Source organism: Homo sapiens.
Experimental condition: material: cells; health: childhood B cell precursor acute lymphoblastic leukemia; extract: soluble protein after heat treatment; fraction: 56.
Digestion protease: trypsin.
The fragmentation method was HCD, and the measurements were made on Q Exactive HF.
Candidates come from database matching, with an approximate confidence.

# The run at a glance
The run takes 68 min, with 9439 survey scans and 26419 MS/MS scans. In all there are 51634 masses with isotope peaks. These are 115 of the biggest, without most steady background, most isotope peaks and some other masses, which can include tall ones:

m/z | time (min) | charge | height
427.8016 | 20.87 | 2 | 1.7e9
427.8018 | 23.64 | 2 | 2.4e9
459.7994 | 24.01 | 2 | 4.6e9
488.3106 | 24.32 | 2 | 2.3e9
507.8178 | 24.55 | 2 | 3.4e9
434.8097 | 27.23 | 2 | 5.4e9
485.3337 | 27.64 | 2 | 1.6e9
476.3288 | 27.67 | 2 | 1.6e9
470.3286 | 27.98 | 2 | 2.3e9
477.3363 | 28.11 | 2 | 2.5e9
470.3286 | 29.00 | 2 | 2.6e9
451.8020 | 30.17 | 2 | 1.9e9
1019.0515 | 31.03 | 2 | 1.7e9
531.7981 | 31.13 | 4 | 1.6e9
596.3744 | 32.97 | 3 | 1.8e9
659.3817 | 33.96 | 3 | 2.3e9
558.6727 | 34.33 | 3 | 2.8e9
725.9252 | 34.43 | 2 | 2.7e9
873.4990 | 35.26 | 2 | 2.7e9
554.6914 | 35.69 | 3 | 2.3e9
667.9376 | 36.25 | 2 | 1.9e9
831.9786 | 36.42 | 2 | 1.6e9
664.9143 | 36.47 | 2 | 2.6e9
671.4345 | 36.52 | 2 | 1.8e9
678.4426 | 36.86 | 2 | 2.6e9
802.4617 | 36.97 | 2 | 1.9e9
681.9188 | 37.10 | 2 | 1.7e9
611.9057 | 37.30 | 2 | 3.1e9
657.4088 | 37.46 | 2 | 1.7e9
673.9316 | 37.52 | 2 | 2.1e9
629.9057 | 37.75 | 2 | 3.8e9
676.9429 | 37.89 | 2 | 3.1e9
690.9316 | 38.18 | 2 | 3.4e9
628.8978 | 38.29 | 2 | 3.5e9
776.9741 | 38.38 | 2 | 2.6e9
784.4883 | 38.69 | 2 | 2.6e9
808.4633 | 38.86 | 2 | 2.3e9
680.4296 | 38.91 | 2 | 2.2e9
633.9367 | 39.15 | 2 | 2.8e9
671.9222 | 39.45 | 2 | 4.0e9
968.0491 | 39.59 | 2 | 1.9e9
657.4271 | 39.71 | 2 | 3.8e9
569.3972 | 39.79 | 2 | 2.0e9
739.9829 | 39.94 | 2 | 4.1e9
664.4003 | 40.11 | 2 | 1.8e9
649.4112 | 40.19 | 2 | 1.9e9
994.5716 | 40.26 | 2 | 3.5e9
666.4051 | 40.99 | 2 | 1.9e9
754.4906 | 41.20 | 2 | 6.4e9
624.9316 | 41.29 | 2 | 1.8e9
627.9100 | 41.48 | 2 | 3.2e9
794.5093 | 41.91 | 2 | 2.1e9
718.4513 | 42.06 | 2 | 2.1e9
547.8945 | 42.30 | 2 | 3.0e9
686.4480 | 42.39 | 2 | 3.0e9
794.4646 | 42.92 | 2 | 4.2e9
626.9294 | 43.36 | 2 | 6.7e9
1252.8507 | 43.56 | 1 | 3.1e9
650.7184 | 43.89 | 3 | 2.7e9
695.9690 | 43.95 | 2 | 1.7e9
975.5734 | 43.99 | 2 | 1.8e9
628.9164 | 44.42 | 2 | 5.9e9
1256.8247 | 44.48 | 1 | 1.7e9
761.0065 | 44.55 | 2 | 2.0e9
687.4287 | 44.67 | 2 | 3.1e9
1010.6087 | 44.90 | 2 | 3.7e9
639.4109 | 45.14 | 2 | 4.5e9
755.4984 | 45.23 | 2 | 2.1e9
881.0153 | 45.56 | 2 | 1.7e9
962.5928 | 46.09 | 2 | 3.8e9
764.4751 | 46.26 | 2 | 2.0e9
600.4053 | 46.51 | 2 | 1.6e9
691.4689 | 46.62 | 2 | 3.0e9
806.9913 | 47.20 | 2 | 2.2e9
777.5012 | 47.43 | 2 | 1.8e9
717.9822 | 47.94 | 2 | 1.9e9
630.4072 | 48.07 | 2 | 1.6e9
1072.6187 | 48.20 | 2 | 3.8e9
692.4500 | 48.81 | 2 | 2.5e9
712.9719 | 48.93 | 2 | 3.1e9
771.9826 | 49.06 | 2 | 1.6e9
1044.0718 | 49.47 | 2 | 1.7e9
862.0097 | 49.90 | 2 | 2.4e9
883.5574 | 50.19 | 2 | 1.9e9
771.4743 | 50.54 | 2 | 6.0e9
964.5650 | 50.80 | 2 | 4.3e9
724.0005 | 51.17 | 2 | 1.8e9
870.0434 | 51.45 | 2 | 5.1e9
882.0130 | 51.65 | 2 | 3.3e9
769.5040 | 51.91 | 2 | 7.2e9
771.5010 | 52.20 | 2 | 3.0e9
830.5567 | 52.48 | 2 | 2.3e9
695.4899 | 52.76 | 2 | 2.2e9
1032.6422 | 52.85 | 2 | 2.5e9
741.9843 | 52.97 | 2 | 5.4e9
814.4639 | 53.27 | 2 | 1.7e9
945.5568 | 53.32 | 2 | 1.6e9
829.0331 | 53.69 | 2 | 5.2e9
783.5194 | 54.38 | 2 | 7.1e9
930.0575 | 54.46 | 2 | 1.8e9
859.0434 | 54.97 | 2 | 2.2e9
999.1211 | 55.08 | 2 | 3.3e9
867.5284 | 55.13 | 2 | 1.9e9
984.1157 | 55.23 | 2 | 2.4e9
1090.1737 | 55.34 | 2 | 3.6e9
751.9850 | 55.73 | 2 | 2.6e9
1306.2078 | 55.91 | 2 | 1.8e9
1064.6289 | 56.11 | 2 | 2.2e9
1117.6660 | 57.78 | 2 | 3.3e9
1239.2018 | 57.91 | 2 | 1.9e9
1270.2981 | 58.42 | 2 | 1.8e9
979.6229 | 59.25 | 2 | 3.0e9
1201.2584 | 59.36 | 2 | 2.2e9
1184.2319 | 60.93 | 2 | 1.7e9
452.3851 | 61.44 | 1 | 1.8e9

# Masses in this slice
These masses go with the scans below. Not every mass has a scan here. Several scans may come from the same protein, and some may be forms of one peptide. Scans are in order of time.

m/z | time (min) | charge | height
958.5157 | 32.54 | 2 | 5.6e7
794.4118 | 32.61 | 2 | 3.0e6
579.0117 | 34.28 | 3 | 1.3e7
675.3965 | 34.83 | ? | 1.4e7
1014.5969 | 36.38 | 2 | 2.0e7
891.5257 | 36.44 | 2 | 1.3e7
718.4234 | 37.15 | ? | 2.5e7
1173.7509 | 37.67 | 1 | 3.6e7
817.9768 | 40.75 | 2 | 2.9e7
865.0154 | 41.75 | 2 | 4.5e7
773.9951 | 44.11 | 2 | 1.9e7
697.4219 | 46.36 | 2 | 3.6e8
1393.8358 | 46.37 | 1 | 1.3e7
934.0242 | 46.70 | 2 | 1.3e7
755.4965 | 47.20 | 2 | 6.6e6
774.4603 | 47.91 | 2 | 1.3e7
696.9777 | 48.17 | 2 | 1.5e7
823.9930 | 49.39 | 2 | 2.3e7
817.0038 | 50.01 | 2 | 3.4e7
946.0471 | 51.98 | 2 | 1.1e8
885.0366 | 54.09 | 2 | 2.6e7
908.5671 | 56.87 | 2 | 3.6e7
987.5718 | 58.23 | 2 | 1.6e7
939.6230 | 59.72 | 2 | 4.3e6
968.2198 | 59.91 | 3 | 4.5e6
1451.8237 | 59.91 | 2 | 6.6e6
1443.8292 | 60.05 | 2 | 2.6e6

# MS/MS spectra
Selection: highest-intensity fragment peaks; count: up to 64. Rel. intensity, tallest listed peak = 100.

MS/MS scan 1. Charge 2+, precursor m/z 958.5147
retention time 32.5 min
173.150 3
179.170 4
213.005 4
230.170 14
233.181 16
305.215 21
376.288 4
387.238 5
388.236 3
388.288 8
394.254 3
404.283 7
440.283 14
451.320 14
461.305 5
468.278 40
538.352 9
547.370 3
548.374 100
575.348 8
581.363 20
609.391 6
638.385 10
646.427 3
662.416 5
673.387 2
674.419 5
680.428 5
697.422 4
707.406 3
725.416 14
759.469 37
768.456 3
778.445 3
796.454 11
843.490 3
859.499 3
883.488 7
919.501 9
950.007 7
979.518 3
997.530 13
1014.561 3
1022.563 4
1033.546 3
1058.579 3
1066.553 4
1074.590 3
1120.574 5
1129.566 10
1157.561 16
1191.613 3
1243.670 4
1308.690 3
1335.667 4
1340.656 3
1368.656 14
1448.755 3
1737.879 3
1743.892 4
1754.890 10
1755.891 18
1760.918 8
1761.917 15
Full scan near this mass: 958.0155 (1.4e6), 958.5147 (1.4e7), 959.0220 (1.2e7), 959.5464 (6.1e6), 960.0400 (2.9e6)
Suggested sequence: (+304.21)-YLGSASNC(+57.02)PNPK(+304.21) (confidence 99%)
Identified fragments: {"tag ion": 305.215, "a(1)": 440.283, "y(1)": 451.320, "b(1)": 468.278, "y(2)": 548.374, "b(2)": 581.363, "b(3)": 638.385, "y(3)": 662.416, "a(4)": 697.422, "b(4)-H2O": 707.406, "b(4)": 725.416, "y(4)": 759.469, "a(5)": 768.456, "b(5)-H2O": 778.445, "b(5)": 796.454, "b(6)": 883.488, "y(5)": 919.501, "precursor-NH3^2+": 950.007, "b(7)-H2O": 979.518, "b(7)": 997.530, "y(6)": 1033.546, "y(7)": 1120.574, "a(8)": 1129.566, "b(8)": 1157.561, "y(8)": 1191.613, "y(10)": 1335.667, "a(10)": 1340.656, "b(10)": 1368.656, "y(11)": 1448.755}

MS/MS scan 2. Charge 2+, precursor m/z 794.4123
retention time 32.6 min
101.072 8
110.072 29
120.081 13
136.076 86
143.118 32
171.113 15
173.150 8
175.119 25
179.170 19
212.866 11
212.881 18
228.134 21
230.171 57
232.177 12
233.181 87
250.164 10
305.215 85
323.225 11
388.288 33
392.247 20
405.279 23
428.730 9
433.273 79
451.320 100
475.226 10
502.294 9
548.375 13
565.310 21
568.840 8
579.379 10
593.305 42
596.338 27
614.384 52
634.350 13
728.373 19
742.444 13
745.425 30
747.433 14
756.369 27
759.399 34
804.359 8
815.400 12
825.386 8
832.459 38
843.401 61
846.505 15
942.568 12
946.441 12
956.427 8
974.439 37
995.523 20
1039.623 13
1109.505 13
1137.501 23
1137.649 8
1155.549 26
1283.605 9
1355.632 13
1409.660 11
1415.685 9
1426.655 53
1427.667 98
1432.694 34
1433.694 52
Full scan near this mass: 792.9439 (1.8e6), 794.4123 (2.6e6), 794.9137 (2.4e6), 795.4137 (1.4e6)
Suggested sequence: (+304.21)-QC(+57.02)YSMYK(+304.21) (confidence 99%)
Identified fragments: {"imm(Q)": 101.072, "imm(Y)": 136.076, "tag ion": 305.215, "a(1)": 405.279, "b(1)": 433.273, "y(1)": 451.320, "a(2)": 565.310, "b(2)": 593.305, "y(2)": 614.384, "a(3)": 728.373, "y(3)": 745.425, "b(3)": 756.369, "a(4)": 815.400, "b(4)-H2O": 825.386, "y(4)": 832.459, "b(4)": 843.401, "a(5)": 946.441, "b(5)-H2O": 956.427, "b(5)": 974.439, "y(5)": 995.523, "a(6)": 1109.505, "b(6)": 1137.501, "y(6)": 1155.549}

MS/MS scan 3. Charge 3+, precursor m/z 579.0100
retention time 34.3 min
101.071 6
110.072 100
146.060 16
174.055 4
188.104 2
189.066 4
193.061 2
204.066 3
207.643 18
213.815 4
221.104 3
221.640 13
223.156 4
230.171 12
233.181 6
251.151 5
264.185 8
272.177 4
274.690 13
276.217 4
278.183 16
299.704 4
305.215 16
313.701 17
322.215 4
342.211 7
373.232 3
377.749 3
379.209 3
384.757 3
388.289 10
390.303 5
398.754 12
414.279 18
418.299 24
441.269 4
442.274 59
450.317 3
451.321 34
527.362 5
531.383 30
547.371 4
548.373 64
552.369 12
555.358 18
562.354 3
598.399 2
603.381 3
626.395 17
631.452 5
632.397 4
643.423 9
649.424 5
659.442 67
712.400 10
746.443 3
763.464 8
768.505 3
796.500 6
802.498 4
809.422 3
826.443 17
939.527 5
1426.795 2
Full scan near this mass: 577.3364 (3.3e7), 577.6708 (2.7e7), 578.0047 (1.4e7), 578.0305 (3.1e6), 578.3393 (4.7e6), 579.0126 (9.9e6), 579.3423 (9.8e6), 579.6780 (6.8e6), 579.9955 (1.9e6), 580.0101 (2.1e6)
Suggested sequence: (+304.21)-LLQHLNC(+57.02)TK(+304.21) (confidence 99%)
Identified fragments: {"imm(Q)": 101.071, "imm(H)": 110.072, "int(HL-CO)": 223.156, "int(HL)": 251.151, "tag ion": 305.215, "int(LQH)": 379.209, "a(1)": 390.303, "b(4)^2+": 398.754, "b(1)": 418.299, "y(1)": 451.321, "b(2)": 531.383, "y(2)": 552.369, "a(3)": 631.452, "b(3)": 659.442, "y(3)": 712.400, "a(4)": 768.505, "b(4)": 796.500, "y(4)-NH3": 809.422, "y(4)": 826.443, "y(5)": 939.527}

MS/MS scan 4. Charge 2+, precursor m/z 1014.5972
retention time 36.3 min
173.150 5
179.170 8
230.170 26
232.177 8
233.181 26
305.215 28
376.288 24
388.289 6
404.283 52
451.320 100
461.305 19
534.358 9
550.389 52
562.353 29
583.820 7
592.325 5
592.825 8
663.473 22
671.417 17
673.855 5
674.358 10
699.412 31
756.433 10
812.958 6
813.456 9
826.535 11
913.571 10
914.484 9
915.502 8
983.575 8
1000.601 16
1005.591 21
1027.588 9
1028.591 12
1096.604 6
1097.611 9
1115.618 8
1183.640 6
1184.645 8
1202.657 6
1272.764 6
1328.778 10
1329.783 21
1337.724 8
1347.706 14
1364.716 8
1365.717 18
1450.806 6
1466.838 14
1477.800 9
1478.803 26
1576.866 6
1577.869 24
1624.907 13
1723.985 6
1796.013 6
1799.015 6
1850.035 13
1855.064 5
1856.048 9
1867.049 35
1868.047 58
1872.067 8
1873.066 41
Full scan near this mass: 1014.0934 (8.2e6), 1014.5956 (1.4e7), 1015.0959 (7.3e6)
Suggested sequence: (+304.21)-VGTHGGTLSSYIVK(+304.21) at M+1 (confidence 99%)
Identified fragments: {"tag ion": 305.215, "a(1)": 376.288, "b(1)": 404.283, "y(1)": 451.320, "b(2)": 461.305, "a(3)": 534.358, "y(2)": 550.389, "b(3)": 562.353, "b(10)-H2O^2+": 592.325, "b(10)-H2O^2+ M+1": 592.825, "y(3)": 663.473, "a(4)": 671.417, "b(11)-H2O^2+": 673.855, "b(11)-H2O^2+ M+1": 674.358, "b(4)": 699.412, "b(5)": 756.433, "b(6)": 813.456, "y(4)": 826.535, "y(5)": 913.571, "y(6)-NH3": 983.575, "y(6)": 1000.601, "b(8)": 1027.588, "b(8) M+1": 1028.591, "b(9)-H2O": 1096.604, "b(9)-H2O M+1": 1097.611, "b(10)-H2O": 1183.640, "b(10)-H2O M+1": 1184.645, "y(10)": 1328.778, "y(10) M+1": 1329.783, "b(11)": 1364.716, "b(11) M+1": 1365.717, "b(12)": 1477.800, "b(12) M+1": 1478.803, "b(13)": 1576.866, "b(13) M+1": 1577.869}

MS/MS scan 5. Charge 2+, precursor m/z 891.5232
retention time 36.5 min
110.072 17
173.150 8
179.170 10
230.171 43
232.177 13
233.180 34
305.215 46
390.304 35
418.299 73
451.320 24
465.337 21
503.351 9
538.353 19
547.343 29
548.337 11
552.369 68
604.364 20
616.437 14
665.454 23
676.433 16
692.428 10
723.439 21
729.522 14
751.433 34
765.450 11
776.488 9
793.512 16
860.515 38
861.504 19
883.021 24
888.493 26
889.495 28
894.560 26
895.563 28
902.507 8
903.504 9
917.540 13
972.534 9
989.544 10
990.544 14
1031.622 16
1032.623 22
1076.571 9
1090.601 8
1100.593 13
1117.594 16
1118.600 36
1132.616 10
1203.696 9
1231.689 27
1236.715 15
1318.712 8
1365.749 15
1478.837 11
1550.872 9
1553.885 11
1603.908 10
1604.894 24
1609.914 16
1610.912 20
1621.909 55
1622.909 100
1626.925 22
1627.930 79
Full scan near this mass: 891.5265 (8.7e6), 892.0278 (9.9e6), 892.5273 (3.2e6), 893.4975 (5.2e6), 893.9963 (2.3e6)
Suggested sequence: unknown

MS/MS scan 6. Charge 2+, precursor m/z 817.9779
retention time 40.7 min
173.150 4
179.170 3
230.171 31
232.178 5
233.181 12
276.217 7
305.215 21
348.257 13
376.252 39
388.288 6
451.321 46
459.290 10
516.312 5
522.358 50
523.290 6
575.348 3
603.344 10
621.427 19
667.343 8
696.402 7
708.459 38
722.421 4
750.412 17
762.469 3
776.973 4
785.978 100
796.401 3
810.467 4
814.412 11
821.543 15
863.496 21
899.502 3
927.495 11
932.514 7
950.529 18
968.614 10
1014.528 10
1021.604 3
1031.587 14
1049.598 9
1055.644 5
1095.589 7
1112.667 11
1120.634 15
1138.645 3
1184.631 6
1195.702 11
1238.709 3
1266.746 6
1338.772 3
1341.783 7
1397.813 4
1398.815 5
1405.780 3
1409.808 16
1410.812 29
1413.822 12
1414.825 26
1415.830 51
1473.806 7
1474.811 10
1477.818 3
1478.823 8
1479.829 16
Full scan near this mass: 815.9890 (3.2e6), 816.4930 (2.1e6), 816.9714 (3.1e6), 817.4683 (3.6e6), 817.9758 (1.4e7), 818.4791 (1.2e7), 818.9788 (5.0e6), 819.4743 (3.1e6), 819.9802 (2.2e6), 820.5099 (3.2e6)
Suggested sequence: (+304.21)-AM(+15.99)GSFLSVAK(+304.21) (confidence 99%)
Identified fragments: {"tag ion": 305.215, "a(1)": 348.257, "b(1)": 376.252, "y(1)": 451.321, "b(2)-CH4SO": 459.290, "b(3)-CH4SO": 516.312, "y(2)": 522.358, "b(2)": 523.290, "b(4)-CH4SO": 603.344, "y(3)": 621.427, "b(4)": 667.343, "y(4)": 708.459, "b(5)-CH4SO": 750.412, "precursor-CH4SO^2+": 785.978, "b(5)-H2O": 796.401, "b(5)": 814.412, "y(5)": 821.543, "b(6)-CH4SO": 863.496, "a(6)": 899.502, "b(6)": 927.495, "b(7)-CH4SO": 950.529, "y(6)": 968.614, "b(7)": 1014.528, "b(8)-CH4SO": 1049.598, "y(7)": 1055.644, "b(8)-H2O": 1095.589, "y(8)": 1112.667, "b(9)-CH4SO": 1120.634, "b(9)": 1184.631, "y(9)-CH4SO": 1195.702}

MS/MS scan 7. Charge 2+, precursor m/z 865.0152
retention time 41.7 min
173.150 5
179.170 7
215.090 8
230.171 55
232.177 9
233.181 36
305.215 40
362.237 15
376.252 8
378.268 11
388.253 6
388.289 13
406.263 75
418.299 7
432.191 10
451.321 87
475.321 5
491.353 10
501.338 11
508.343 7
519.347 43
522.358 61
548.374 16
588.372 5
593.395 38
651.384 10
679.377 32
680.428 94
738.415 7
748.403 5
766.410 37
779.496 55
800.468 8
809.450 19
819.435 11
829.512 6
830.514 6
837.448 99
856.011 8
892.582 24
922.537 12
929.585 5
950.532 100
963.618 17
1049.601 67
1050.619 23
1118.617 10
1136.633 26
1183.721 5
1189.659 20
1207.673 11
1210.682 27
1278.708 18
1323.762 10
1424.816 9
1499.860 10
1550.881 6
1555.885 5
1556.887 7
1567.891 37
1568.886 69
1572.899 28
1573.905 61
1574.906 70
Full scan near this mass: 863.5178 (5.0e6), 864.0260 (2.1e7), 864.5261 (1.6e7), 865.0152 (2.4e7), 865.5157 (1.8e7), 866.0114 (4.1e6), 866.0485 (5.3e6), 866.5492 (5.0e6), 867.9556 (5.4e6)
Suggested sequence: (+304.21)-TIC(+57.02)SAIVSAAK(+304.21) (confidence 99%)
Identified fragments: {"tag ion": 305.215, "a(1)": 378.268, "b(1)": 406.263, "int(IC(+57.02)SA)": 432.191, "y(1)": 451.321, "a(2)": 491.353, "b(2)-H2O": 501.338, "b(2)": 519.347, "y(2)": 522.358, "y(3)": 593.395, "a(3)": 651.384, "b(3)": 679.377, "y(4)": 680.428, "a(4)": 738.415, "b(4)-H2O": 748.403, "b(4)": 766.410, "y(5)": 779.496, "a(5)": 809.450, "b(5)-H2O": 819.435, "b(5)": 837.448, "precursor-H2O^2+": 856.011, "y(6)": 892.582, "a(6)": 922.537, "b(6)": 950.532, "y(7)": 963.618, "b(7)": 1049.601, "b(8)-H2O": 1118.617, "b(8)": 1136.633, "b(9)-H2O": 1189.659, "b(9)": 1207.673, "y(9)": 1210.682, "b(10)": 1278.708, "y(10)": 1323.762}

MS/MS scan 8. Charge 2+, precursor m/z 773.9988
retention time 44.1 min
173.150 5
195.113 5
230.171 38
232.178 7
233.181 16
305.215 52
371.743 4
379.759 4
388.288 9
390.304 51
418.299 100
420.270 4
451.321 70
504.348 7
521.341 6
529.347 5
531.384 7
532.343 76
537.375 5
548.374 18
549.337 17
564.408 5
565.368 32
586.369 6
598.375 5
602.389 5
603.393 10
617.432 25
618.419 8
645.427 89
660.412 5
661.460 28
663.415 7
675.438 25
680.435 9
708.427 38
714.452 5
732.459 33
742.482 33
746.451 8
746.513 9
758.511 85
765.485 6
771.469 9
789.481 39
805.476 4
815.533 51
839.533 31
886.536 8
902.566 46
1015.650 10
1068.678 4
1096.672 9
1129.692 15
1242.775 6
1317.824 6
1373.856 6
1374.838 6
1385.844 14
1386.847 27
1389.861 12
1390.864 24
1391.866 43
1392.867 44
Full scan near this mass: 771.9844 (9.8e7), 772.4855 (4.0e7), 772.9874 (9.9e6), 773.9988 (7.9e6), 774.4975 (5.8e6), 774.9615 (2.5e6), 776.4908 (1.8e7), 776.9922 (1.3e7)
Suggested sequence: (+304.21)-LNISGPPLK(+304.21) (confidence 99%)
Identified fragments: {"int(PP)": 195.113, "tag ion": 305.215, "y(4)^2+": 379.759, "a(1)": 390.304, "b(1)": 418.299, "y(1)": 451.321, "a(2)": 504.348, "b(2)": 532.343, "y(2)": 564.408, "a(3)": 617.432, "b(3)": 645.427, "y(3)": 661.460, "b(4)-H2O": 714.452, "b(4)": 732.459, "y(4)": 758.511, "precursor-NH3^2+": 765.485, "b(5)-H2O": 771.469, "b(5)": 789.481, "y(5)": 815.533, "b(6)": 886.536, "y(6)": 902.566, "y(7)": 1015.650, "a(8)": 1068.678, "b(8)": 1096.672, "y(8)": 1129.692}

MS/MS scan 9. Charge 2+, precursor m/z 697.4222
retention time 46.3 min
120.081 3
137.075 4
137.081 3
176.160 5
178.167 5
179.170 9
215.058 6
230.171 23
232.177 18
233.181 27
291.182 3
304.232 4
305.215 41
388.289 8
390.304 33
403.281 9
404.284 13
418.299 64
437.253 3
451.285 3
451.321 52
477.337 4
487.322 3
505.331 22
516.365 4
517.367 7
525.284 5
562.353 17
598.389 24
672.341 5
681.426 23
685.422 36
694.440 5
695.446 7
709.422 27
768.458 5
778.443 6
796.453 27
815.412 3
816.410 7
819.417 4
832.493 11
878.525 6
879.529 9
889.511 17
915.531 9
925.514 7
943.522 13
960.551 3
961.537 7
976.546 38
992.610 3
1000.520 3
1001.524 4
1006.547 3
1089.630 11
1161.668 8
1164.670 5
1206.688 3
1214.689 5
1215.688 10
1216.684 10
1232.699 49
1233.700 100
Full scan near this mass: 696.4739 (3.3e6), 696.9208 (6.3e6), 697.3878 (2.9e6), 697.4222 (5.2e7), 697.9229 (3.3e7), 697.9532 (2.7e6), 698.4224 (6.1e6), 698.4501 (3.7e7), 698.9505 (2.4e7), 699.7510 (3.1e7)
Suggested sequence: (+304.21)-LSGFSFK(+304.21) (confidence 99%)
Identified fragments: {"imm(F)": 120.081, "tag ion": 305.215, "a(1)": 390.304, "b(1)": 418.299, "y(1)": 451.321, "a(2)": 477.337, "b(2)-H2O": 487.322, "b(2)": 505.331, "b(3)": 562.353, "y(2)": 598.389, "a(4)": 681.426, "y(3)": 685.422, "b(4)": 709.422, "a(5)": 768.458, "b(5)-H2O": 778.443, "b(5)": 796.453, "y(4)": 832.493, "y(5)": 889.511, "a(6)": 915.531, "b(6)-H2O": 925.514, "b(6)": 943.522, "y(6)": 976.546}

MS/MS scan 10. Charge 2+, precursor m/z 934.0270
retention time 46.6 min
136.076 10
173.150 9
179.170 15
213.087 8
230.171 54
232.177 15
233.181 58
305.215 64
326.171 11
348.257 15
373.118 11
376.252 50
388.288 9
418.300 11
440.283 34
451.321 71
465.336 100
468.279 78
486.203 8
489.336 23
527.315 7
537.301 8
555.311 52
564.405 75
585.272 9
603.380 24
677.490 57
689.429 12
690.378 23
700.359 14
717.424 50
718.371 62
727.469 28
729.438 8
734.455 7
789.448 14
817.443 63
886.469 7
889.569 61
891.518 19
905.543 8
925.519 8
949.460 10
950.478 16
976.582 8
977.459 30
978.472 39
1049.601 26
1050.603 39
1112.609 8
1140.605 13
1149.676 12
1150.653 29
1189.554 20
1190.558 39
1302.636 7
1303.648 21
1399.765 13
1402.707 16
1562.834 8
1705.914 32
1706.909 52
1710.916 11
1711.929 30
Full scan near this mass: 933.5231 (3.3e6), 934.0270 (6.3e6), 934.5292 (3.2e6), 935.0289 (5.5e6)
Suggested sequence: (+304.21)-ALNNPYYYLK(+304.21) (confidence 90%)
Identified fragments: {"imm(Y)": 136.076, "tag ion": 305.215, "a(1)": 348.257, "b(1)": 376.252, "y(1)": 451.321, "b(2)": 489.336, "y(2)": 564.405, "b(3)": 603.380, "a(4)": 689.429, "b(4)": 717.424, "y(3)": 727.469, "precursor-NH3^2+": 925.519, "a(7)": 1112.609, "b(7)": 1140.605, "y(6)": 1150.653}

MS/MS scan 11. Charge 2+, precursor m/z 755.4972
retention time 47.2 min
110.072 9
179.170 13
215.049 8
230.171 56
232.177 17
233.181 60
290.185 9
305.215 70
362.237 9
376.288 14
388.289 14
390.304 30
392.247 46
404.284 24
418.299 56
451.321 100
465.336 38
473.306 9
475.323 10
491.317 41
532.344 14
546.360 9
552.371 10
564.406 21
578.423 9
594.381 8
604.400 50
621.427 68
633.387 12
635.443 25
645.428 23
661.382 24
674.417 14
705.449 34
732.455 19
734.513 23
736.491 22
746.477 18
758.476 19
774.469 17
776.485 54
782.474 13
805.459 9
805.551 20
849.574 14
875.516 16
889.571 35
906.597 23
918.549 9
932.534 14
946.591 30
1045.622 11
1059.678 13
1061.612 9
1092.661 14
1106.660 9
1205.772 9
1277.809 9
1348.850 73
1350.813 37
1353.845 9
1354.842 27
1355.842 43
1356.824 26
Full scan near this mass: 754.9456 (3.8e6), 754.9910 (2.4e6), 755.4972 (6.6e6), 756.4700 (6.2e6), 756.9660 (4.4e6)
Suggested sequence: (+304.21)-SVITAIGIK(+304.21) (confidence 99%)
Identified fragments: {"tag ion": 305.215, "b(1)": 392.247, "y(1)": 451.321, "b(2)-H2O": 473.306, "b(2)": 491.317, "y(2)": 564.406, "b(3)": 604.400, "y(3)": 621.427, "b(4)": 705.449, "y(4)": 734.513, "b(5)-H2O": 758.476, "b(5)": 776.485, "y(5)": 805.551, "b(6)": 889.571, "y(6)": 906.597, "b(7)": 946.591, "b(8)": 1059.678}

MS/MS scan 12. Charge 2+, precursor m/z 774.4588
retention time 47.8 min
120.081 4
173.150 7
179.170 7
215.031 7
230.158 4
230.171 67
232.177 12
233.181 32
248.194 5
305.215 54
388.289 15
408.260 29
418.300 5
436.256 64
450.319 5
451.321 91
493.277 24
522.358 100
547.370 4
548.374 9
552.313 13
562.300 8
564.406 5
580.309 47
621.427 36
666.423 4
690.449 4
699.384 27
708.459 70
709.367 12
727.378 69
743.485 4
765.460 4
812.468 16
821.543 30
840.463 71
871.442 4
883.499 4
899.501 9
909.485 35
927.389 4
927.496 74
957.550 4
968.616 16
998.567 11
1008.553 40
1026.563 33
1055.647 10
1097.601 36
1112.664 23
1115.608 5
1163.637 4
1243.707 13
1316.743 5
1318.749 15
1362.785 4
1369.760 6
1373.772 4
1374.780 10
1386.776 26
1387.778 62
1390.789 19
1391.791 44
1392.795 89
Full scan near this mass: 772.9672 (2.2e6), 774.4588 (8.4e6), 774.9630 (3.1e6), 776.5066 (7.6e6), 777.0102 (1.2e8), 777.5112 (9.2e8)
Against scan 6, the neutral mass is about 87.04 Da lighter. The peaks in common include scan 6's y(1), y(2), y(3), y(4), y(5), y(6), y(7) and y(8). Moved by the same mass: that scan's b(2) to 436.256 (b(1) here), b(4) to 580.309 (b(3) here), b(5) to 727.378 (b(4) here), b(6) to 840.463 (b(5) here), b(7) to 927.496 (b(6) here).
Suggested sequence: (+304.21)-MGSFLSVAK(+304.21) (confidence 99%)
Identified fragments: {"imm(F)": 120.081, "tag ion": 305.215, "a(1)": 408.260, "b(1)": 436.256, "y(1)": 451.321, "b(2)": 493.277, "y(2)": 522.358, "a(3)": 552.313, "b(3)-H2O": 562.300, "b(3)": 580.309, "y(3)": 621.427, "y(4)-H2O": 690.449, "a(4)": 699.384, "y(4)": 708.459, "b(4)-H2O": 709.367, "b(4)": 727.378, "precursor-H2O^2+": 765.460, "a(5)": 812.468, "y(5)": 821.543, "b(5)": 840.463, "a(6)": 899.501, "b(6)-H2O": 909.485, "b(6)": 927.496, "y(6)": 968.616, "a(7)": 998.567, "b(7)-H2O": 1008.553, "b(7)": 1026.563, "y(7)": 1055.647, "b(8)": 1097.601, "y(8)": 1112.664}

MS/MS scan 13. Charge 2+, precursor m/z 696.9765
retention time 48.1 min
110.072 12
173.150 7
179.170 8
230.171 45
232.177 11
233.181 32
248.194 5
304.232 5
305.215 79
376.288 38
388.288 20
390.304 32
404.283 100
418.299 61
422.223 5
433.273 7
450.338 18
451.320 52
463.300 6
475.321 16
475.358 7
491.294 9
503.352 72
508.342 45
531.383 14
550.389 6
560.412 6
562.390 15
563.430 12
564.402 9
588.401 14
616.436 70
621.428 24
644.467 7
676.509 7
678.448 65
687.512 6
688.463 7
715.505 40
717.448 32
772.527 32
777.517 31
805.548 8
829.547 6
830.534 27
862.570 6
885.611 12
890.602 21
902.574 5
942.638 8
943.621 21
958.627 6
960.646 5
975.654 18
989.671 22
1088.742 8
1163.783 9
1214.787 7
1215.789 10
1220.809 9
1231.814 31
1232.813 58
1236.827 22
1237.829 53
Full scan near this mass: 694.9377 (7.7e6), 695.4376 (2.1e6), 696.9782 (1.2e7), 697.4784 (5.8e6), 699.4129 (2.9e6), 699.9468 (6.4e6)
Suggested sequence: (+304.21)-VVLVGLGK(+304.21) (confidence 99%)
Identified fragments: {"tag ion": 305.215, "a(1)": 376.288, "b(1)": 404.283, "y(1)": 451.320, "a(2)": 475.358, "b(2)": 503.352, "y(2)": 508.342, "b(3)": 616.436, "y(3)": 621.428, "y(4)": 678.448, "a(4)": 687.512, "precursor-NH3^2+": 688.463, "b(4)": 715.505, "b(5)": 772.527, "y(5)": 777.517, "b(6)": 885.611, "y(6)": 890.602, "b(7)": 942.638, "y(7)": 989.671}

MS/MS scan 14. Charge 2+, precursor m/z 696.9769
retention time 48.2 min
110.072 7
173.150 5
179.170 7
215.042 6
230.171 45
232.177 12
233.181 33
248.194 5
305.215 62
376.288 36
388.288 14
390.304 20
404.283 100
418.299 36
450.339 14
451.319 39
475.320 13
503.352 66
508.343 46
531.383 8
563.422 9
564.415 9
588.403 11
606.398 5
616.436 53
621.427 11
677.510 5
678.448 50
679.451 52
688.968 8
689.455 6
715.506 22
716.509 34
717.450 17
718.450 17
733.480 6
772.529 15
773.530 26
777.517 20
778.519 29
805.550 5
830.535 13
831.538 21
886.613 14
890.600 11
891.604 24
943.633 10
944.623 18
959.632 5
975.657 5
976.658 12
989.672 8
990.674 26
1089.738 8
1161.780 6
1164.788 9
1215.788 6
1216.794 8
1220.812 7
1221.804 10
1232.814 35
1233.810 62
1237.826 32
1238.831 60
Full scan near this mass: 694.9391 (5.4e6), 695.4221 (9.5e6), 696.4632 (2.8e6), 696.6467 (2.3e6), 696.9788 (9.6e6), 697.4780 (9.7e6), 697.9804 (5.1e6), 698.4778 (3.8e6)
Same precursor as scan 13 and at about the same time. The peaks in common include scan 13's b(5), y(1), y(2), y(3), y(4), y(5), y(6) and y(7).
Suggested sequence: (+304.21)-VVLVGLGK(+304.21) (confidence 99%)
Identified fragments: {"tag ion": 305.215, "a(1)": 376.288, "b(1)": 404.283, "y(1)": 451.319, "b(2)": 503.352, "y(2)": 508.343, "b(3)": 616.436, "y(3)": 621.427, "y(4)": 678.448, "b(4)": 715.506, "b(5)": 772.529, "y(5)": 777.517, "y(6)": 890.600, "y(7)": 989.672}

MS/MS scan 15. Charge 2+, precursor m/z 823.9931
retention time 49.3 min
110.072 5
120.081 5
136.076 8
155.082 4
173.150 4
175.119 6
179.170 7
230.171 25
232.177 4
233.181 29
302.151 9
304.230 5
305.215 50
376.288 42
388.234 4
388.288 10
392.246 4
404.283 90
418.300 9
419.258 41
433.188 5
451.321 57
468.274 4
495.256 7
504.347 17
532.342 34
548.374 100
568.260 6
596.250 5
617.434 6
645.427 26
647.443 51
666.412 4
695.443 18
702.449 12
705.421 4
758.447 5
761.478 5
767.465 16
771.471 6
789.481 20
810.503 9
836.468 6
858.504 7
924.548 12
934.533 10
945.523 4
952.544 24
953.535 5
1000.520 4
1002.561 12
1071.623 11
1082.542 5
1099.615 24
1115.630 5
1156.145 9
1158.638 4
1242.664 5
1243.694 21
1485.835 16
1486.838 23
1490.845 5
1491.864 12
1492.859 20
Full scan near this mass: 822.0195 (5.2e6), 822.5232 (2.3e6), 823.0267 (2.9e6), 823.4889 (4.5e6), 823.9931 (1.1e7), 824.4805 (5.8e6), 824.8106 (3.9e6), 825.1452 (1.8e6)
Suggested sequence: (+304.21)-NLLGSYFPK(+304.21) (confidence 99%)
Identified fragments: {"imm(F)": 120.081, "imm(Y)": 136.076, "tag ion": 305.215, "b(1)": 419.258, "y(1)": 451.321, "a(2)": 504.347, "b(2)": 532.342, "y(2)": 548.374, "a(3)": 617.434, "b(3)": 645.427, "y(3)": 695.443, "b(4)": 702.449, "b(5)-H2O": 771.471, "b(5)": 789.481, "y(4)": 858.504, "a(6)": 924.548, "b(6)-H2O": 934.533, "b(6)": 952.544, "y(6)": 1002.561, "a(7)": 1071.623, "b(7)": 1099.615}

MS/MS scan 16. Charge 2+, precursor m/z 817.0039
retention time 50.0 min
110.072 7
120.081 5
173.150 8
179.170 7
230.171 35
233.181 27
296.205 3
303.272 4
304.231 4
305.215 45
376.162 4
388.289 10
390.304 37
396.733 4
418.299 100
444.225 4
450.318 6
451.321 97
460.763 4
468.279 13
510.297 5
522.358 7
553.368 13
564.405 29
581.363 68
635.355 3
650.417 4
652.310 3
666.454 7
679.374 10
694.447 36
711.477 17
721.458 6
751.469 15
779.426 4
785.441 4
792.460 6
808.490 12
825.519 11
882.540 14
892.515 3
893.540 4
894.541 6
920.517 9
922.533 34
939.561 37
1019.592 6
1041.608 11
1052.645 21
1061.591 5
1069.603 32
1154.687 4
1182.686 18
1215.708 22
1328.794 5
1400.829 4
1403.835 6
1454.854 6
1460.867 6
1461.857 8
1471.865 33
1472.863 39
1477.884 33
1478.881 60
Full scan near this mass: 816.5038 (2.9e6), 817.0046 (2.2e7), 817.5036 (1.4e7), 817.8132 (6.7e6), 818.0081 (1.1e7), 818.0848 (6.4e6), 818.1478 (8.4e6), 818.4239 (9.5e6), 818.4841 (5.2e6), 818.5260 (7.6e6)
Suggested sequence: (+304.21)-LYLGGNFIK(+304.21) (confidence 99%)
Identified fragments: {"imm(F)": 120.081, "tag ion": 305.215, "int(GGNF)": 376.162, "a(1)": 390.304, "b(1)": 418.299, "y(1)": 451.321, "a(2)": 553.368, "y(2)": 564.405, "b(2)": 581.363, "a(3)": 666.454, "b(3)": 694.447, "y(3)": 711.477, "b(4)": 751.469, "b(5)": 808.490, "y(4)": 825.519, "y(5)": 882.540, "a(6)": 894.541, "b(6)": 922.533, "y(6)": 939.561, "a(7)": 1041.608, "y(7)": 1052.645, "b(7)": 1069.603, "a(8)": 1154.687, "b(8)": 1182.686, "y(8)": 1215.708}

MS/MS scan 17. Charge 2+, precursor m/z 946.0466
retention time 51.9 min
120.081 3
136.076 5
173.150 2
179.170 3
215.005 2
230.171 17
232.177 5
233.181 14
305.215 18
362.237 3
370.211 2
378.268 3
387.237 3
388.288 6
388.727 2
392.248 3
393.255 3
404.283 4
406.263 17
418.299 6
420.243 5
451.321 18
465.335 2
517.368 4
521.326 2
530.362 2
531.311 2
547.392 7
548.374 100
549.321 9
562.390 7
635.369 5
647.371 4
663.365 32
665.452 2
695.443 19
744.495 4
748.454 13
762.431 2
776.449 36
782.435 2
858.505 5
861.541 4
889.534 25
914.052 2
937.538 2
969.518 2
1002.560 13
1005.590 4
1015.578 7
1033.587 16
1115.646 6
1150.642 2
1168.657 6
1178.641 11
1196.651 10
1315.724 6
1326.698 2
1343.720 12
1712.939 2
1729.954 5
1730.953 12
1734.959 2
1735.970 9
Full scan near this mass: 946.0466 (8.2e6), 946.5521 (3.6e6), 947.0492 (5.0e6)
Compared with scan 15, the neutral mass is about 244.11 Da heavier. The peaks in common include that scan's y(1), y(2), y(3), y(4) and y(6). Moved by the same mass: that scan's b(1) to 663.365 (b(3) here), b(2) to 776.449 (b(4) here), b(3) to 889.534 (b(5) here), b(5) to 1033.587 (b(7) here), b(6) to 1196.651 (b(8) here).
Suggested sequence: (+304.21)-TE(+14.02)NLLGSYFPK(+304.21) (confidence 90%)
Identified fragments: {"imm(F)": 120.081, "imm(Y)": 136.076, "tag ion": 305.215, "a(1)": 378.268, "b(1)": 406.263, "y(1)": 451.321, "a(2)": 521.326, "y(2)-H2O": 530.362, "b(2)-H2O": 531.311, "y(2)": 548.374, "b(2)": 549.321, "a(3)": 635.369, "b(3)": 663.365, "y(3)": 695.443, "a(4)": 748.454, "b(4)": 776.449, "y(4)": 858.505, "a(5)": 861.541, "b(5)": 889.534, "precursor-NH3^2+": 937.538, "y(6)": 1002.560, "a(7)": 1005.590, "b(7)-H2O": 1015.578, "b(7)": 1033.587, "y(7)": 1115.646, "a(8)": 1168.657, "b(8)-H2O": 1178.641, "b(8)": 1196.651, "a(9)": 1315.724, "b(9)-NH3": 1326.698, "b(9)": 1343.720}

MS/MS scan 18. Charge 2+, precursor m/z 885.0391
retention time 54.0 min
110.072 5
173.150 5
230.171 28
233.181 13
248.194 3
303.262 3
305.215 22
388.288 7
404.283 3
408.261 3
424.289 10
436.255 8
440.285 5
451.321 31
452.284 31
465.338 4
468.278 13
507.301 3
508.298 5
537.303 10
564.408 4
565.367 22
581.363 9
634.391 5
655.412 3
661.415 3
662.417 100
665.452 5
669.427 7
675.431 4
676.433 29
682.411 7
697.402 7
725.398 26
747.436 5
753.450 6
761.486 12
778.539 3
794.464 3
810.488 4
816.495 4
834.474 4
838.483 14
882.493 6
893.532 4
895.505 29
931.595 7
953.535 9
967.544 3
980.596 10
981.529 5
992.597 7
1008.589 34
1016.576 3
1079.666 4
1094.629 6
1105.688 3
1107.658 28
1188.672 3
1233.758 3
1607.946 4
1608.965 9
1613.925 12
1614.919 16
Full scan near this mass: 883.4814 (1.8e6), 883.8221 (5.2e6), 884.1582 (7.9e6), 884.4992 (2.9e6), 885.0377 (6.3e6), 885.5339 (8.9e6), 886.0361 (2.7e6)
Suggested sequence: (+304.21)-FLC(+57.02)IGLVPNK(+304.21) (confidence 99%)
Identified fragments: {"tag ion": 305.215, "a(1)": 424.289, "y(1)": 451.321, "b(1)": 452.284, "b(2)": 565.367, "y(3)": 662.417, "a(3)": 697.402, "b(3)": 725.398, "y(4)": 761.486, "a(4)": 810.488, "b(4)": 838.483, "b(5)": 895.505, "y(6)": 931.595, "a(6)": 980.596, "b(6)": 1008.589, "a(7)": 1079.666, "b(7)": 1107.658}

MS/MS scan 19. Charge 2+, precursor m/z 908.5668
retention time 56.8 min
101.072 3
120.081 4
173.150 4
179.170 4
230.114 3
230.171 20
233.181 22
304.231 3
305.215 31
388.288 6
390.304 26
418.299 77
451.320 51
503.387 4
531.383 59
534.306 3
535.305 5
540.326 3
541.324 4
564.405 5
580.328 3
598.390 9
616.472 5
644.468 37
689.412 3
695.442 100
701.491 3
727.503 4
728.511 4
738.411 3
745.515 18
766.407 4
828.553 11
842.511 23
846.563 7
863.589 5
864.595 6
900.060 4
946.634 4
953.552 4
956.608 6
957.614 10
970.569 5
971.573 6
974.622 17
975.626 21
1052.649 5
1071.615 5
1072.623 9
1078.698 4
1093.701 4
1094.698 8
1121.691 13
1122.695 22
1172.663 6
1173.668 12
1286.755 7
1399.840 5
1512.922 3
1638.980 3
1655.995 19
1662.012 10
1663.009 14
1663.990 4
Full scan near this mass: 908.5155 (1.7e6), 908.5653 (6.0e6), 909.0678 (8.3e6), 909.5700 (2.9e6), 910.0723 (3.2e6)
Suggested sequence: (+304.21)-LLLTTQFPFK(+304.21) (confidence 99%)
Identified fragments: {"imm(Q)": 101.072, "imm(F)": 120.081, "int(TQ)": 230.114, "tag ion": 305.215, "a(1)": 390.304, "b(1)": 418.299, "y(1)": 451.320, "a(2)": 503.387, "b(2)": 531.383, "y(2)": 598.390, "a(3)": 616.472, "b(3)": 644.468, "y(3)": 695.442, "b(4)-H2O": 727.503, "b(4)": 745.515, "b(5)-H2O": 828.553, "y(4)": 842.511, "b(5)": 846.563, "precursor-NH3^2+": 900.060, "y(5)-NH3": 953.552, "b(6)-H2O": 956.608, "y(5)": 970.569, "b(6)": 974.622, "b(6) M+1": 975.626, "y(6)": 1071.615, "a(7)": 1093.701, "b(7)": 1121.691, "y(7)": 1172.663}

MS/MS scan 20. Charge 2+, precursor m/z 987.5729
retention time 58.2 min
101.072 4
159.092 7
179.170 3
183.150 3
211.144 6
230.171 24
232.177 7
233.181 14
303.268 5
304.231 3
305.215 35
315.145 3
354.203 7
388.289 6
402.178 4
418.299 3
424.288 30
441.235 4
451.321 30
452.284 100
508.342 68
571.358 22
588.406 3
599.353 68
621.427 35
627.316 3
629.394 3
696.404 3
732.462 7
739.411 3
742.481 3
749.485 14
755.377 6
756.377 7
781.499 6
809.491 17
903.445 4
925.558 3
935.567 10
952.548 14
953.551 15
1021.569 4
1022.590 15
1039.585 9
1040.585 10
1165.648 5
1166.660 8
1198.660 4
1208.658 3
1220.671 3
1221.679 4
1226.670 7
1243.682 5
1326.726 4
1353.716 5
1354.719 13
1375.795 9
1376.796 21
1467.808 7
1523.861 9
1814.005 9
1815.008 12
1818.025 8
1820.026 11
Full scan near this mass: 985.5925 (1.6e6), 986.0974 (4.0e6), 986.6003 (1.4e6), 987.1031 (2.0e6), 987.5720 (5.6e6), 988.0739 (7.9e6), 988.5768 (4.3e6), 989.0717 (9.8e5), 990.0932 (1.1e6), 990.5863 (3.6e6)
Suggested sequence: (+304.21)-FFPLE(+14.02)SWQIGK(+304.21) (confidence 90%)
Identified fragments: {"imm(Q)": 101.072, "imm(W)": 159.092, "int(PL-CO)": 183.150, "int(PL)": 211.144, "tag ion": 305.215, "int(WQ)": 315.145, "int(PLE(+14.02))": 354.203, "int(SWQ)": 402.178, "a(1)": 424.288, "int(PLE(+14.02)S)": 441.235, "y(1)": 451.321, "b(1)": 452.284, "y(2)": 508.342, "a(2)": 571.358, "b(2)": 599.353, "y(3)": 621.427, "int(PLE(+14.02)SW)": 627.316, "b(3)": 696.404, "y(4)-NH3": 732.462, "y(4)": 749.485, "int(PLE(+14.02)SWQ)": 755.377, "a(4)": 781.499, "b(4)": 809.491, "y(5)": 935.567, "b(5)": 952.548, "b(5) M+1": 953.551, "b(6)-H2O": 1021.569, "y(6)": 1022.590, "b(6)": 1039.585, "b(6) M+1": 1040.585, "y(7)": 1165.648, "b(8)": 1353.716, "y(9)": 1375.795}

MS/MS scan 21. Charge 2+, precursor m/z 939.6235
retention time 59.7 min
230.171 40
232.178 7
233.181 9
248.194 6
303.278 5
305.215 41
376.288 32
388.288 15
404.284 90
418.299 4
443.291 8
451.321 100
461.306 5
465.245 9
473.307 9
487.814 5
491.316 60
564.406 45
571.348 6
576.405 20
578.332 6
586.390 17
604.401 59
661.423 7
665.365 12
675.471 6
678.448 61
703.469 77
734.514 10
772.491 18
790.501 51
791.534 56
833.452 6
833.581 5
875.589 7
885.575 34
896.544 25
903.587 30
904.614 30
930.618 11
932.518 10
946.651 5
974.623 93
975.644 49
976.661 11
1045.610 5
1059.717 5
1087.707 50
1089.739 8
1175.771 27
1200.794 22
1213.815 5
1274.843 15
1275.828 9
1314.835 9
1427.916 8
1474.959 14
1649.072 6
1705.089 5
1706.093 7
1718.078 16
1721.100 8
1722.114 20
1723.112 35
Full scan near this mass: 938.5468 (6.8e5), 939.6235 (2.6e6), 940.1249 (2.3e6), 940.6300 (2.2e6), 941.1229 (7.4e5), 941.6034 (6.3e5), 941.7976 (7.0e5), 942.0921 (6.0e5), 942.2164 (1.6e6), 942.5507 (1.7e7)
Suggested sequence: (+304.21)-VSIVSLAILNLK(+304.21) (confidence 99%)
Identified fragments: {"tag ion": 305.215, "a(1)": 376.288, "b(1)": 404.284, "y(1)": 451.321, "b(2)-H2O": 473.307, "b(2)": 491.316, "y(2)": 564.406, "a(3)": 576.405, "b(3)-H2O": 586.390, "b(3)": 604.401, "y(3)-NH3": 661.423, "a(4)": 675.471, "y(3)": 678.448, "b(4)": 703.469, "b(5)-H2O": 772.491, "b(5)": 790.501, "y(4)": 791.534, "a(6)": 875.589, "b(6)-H2O": 885.575, "b(6)": 903.587, "y(5)": 904.614, "precursor-H2O^2+": 930.618, "b(7)": 974.623, "a(8)": 1059.717, "b(8)": 1087.707, "y(8)": 1175.771, "b(9)": 1200.794, "y(9)": 1274.843, "b(10)": 1314.835, "b(11)": 1427.916, "y(11)": 1474.959}

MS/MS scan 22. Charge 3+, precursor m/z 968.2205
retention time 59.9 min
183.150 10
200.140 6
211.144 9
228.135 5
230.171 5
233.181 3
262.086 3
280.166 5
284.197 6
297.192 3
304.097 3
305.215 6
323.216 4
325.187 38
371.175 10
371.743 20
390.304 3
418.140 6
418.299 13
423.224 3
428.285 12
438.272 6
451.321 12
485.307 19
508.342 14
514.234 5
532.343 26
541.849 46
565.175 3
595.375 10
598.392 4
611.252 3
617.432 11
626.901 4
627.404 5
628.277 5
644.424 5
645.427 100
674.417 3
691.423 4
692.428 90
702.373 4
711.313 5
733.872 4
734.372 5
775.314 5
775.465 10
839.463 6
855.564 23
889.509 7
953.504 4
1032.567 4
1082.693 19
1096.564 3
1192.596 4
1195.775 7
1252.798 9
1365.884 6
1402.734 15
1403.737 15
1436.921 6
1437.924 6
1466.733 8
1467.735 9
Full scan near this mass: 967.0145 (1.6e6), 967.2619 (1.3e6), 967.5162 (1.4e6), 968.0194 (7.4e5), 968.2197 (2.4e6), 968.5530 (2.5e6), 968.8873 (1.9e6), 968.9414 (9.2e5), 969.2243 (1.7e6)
Suggested sequence: (+304.21)-LNLPINIIGLAPLC(+57.02)E(+14.02)NM(+15.99)PSGK(+304.21) (confidence 90%)
Identified fragments: {"int(LP-CO)": 183.150, "int(NL-CO)": 200.140, "int(LP)": 211.144, "int(NL)": 228.135, "int(NM(+15.99))": 262.086, "int(IIG)": 284.197, "int(C(+57.02)E(+14.02))": 304.097, "tag ion": 305.215, "int(NLP)": 325.187, "int(PLC(+57.02))": 371.175, "a(1)": 390.304, "int(C(+57.02)E(+14.02)N)": 418.140, "b(1)": 418.299, "int(NLPI)": 438.272, "y(1)": 451.321, "y(2)": 508.342, "int(PLC(+57.02)E(+14.02))": 514.234, "b(2)": 532.343, "int(C(+57.02)E(+14.02)NM(+15.99))": 565.175, "y(3)": 595.375, "a(3)": 617.432, "int(PLC(+57.02)E(+14.02)N)": 628.277, "b(3)": 645.427, "y(4)-H2O": 674.417, "y(4)": 692.428, "y(10)^2+": 733.872, "y(10)^2+ M+1": 734.372, "int(PLC(+57.02)E(+14.02)NM(+15.99))": 775.314, "y(5)-CH4SO": 775.465, "y(5)": 839.463, "b(5)": 855.564, "y(6)-CH4SO": 889.509, "y(6)": 953.504, "y(7)-CH4SO": 1032.567, "b(7)": 1082.693, "y(7)": 1096.564, "y(8)-CH4SO": 1192.596, "b(8)": 1195.775, "b(9)": 1252.798, "b(10)": 1365.884, "y(10)-CH4SO": 1402.734, "y(10)-CH4SO M+1": 1403.737, "b(11)": 1436.921, "b(11) M+1": 1437.924, "y(10)": 1466.733, "y(10) M+1": 1467.735}

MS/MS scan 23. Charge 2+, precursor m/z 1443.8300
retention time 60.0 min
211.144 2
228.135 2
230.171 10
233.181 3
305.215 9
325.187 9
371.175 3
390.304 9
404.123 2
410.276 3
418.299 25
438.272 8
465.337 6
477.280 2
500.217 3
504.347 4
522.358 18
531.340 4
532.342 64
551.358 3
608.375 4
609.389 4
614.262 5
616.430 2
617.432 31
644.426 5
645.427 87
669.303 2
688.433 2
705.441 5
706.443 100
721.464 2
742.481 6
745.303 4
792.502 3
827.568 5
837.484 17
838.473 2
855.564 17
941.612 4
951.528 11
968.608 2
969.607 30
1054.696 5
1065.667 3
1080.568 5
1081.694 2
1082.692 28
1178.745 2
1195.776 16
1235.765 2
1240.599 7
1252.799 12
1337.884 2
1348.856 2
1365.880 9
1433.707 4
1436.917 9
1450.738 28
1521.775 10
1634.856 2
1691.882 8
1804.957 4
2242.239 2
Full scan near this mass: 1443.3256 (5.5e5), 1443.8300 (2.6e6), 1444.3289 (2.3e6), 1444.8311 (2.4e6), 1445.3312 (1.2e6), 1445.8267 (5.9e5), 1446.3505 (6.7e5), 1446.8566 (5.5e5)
Suggested sequence: no peptide assigned

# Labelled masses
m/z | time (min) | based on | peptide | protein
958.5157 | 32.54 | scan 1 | (+304.21)-YLGSASNC(+57.02)PNPK(+304.21) | LRRC58
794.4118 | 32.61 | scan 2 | (+304.21)-QC(+57.02)YSMYK(+304.21) | CCZ1
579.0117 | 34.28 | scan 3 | (+304.21)-LLQHLNC(+57.02)TK(+304.21) | CASP10
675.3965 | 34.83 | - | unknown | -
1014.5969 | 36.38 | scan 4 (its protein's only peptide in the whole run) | (+304.21)-VGTHGGTLSSYIVK(+304.21) at M+1 | WDR70 (rests on one peptide)
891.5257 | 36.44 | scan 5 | unknown | -
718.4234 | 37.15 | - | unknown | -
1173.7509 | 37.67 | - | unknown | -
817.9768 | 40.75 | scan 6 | (+304.21)-AM(+15.99)GSFLSVAK(+304.21) | LAP3
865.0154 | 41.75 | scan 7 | (+304.21)-TIC(+57.02)SAIVSAAK(+304.21) | LAP3
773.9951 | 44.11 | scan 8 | (+304.21)-LNISGPPLK(+304.21) | LAP3
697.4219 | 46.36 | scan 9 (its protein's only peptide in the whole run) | (+304.21)-LSGFSFK(+304.21) | MARCKS (rests on one peptide)
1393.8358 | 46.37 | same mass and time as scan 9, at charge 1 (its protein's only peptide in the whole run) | (+304.21)-LSGFSFK(+304.21) | MARCKS (rests on one peptide)
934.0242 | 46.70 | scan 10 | (+304.21)-ALNNPYYYLK(+304.21) | ORC3
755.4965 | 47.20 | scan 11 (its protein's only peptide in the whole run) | (+304.21)-SVITAIGIK(+304.21) | DDX20 (rests on one peptide)
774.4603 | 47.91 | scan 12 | (+304.21)-MGSFLSVAK(+304.21) | LAP3
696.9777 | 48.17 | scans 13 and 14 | (+304.21)-VVLVGLGK(+304.21) | LAP3
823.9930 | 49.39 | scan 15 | (+304.21)-NLLGSYFPK(+304.21) | PSME1
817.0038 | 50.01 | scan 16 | (+304.21)-LYLGGNFIK(+304.21) | LRRC58
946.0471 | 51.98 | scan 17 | (+304.21)-TE(+14.02)NLLGSYFPK(+304.21) | PSME1
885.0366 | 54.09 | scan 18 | (+304.21)-FLC(+57.02)IGLVPNK(+304.21) | CASP10
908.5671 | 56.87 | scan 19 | (+304.21)-LLLTTQFPFK(+304.21) | ORC3
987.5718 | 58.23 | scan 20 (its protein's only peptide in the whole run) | (+304.21)-FFPLE(+14.02)SWQIGK(+304.21) | DDT (rests on one peptide)
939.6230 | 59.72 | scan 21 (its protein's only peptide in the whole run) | (+304.21)-VSIVSLAILNLK(+304.21) | ACOX3 (rests on one peptide)
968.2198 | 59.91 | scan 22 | (+304.21)-LNLPINIIGLAPLC(+57.02)E(+14.02)NM(+15.99)PSGK(+304.21) | LAP3
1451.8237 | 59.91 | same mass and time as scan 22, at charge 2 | (+304.21)-LNLPINIIGLAPLC(+57.02)E(+14.02)NM(+15.99)PSGK(+304.21) | LAP3
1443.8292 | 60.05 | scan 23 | unknown | -

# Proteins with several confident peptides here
- Scans 1 and 16: 2 peptides of Leucine-rich repeat-containing protein 58 (LRRC58, Q96CX6). These scans cover residues 171-179 and 289-300 of its 371 residues.
- Scans 3 and 18: 2 peptides of Caspase-10 (CASP10, Q92851). These scans cover residues 41-50 and 91-99 of its 521 residues.
- Scans 6, 7, 8, 12, 13, 14 and 22: 6 peptides of Cytosol aminopeptidase (LAP3, P28838). These scans cover residues 71-79, 96-103, 244-253 and 311-342 of its 519 residues.
- Scans 10 and 19: 2 peptides of Origin recognition complex subunit 3 (ORC3, Q9UBD5). These scans cover residues 292-301 and 602-611 of its 711 residues.
- Scans 15 and 17: 2 peptides of Proteasome activator complex subunit 1 (PSME1, Q06323). These scans cover residues 25-35 of its 249 residues.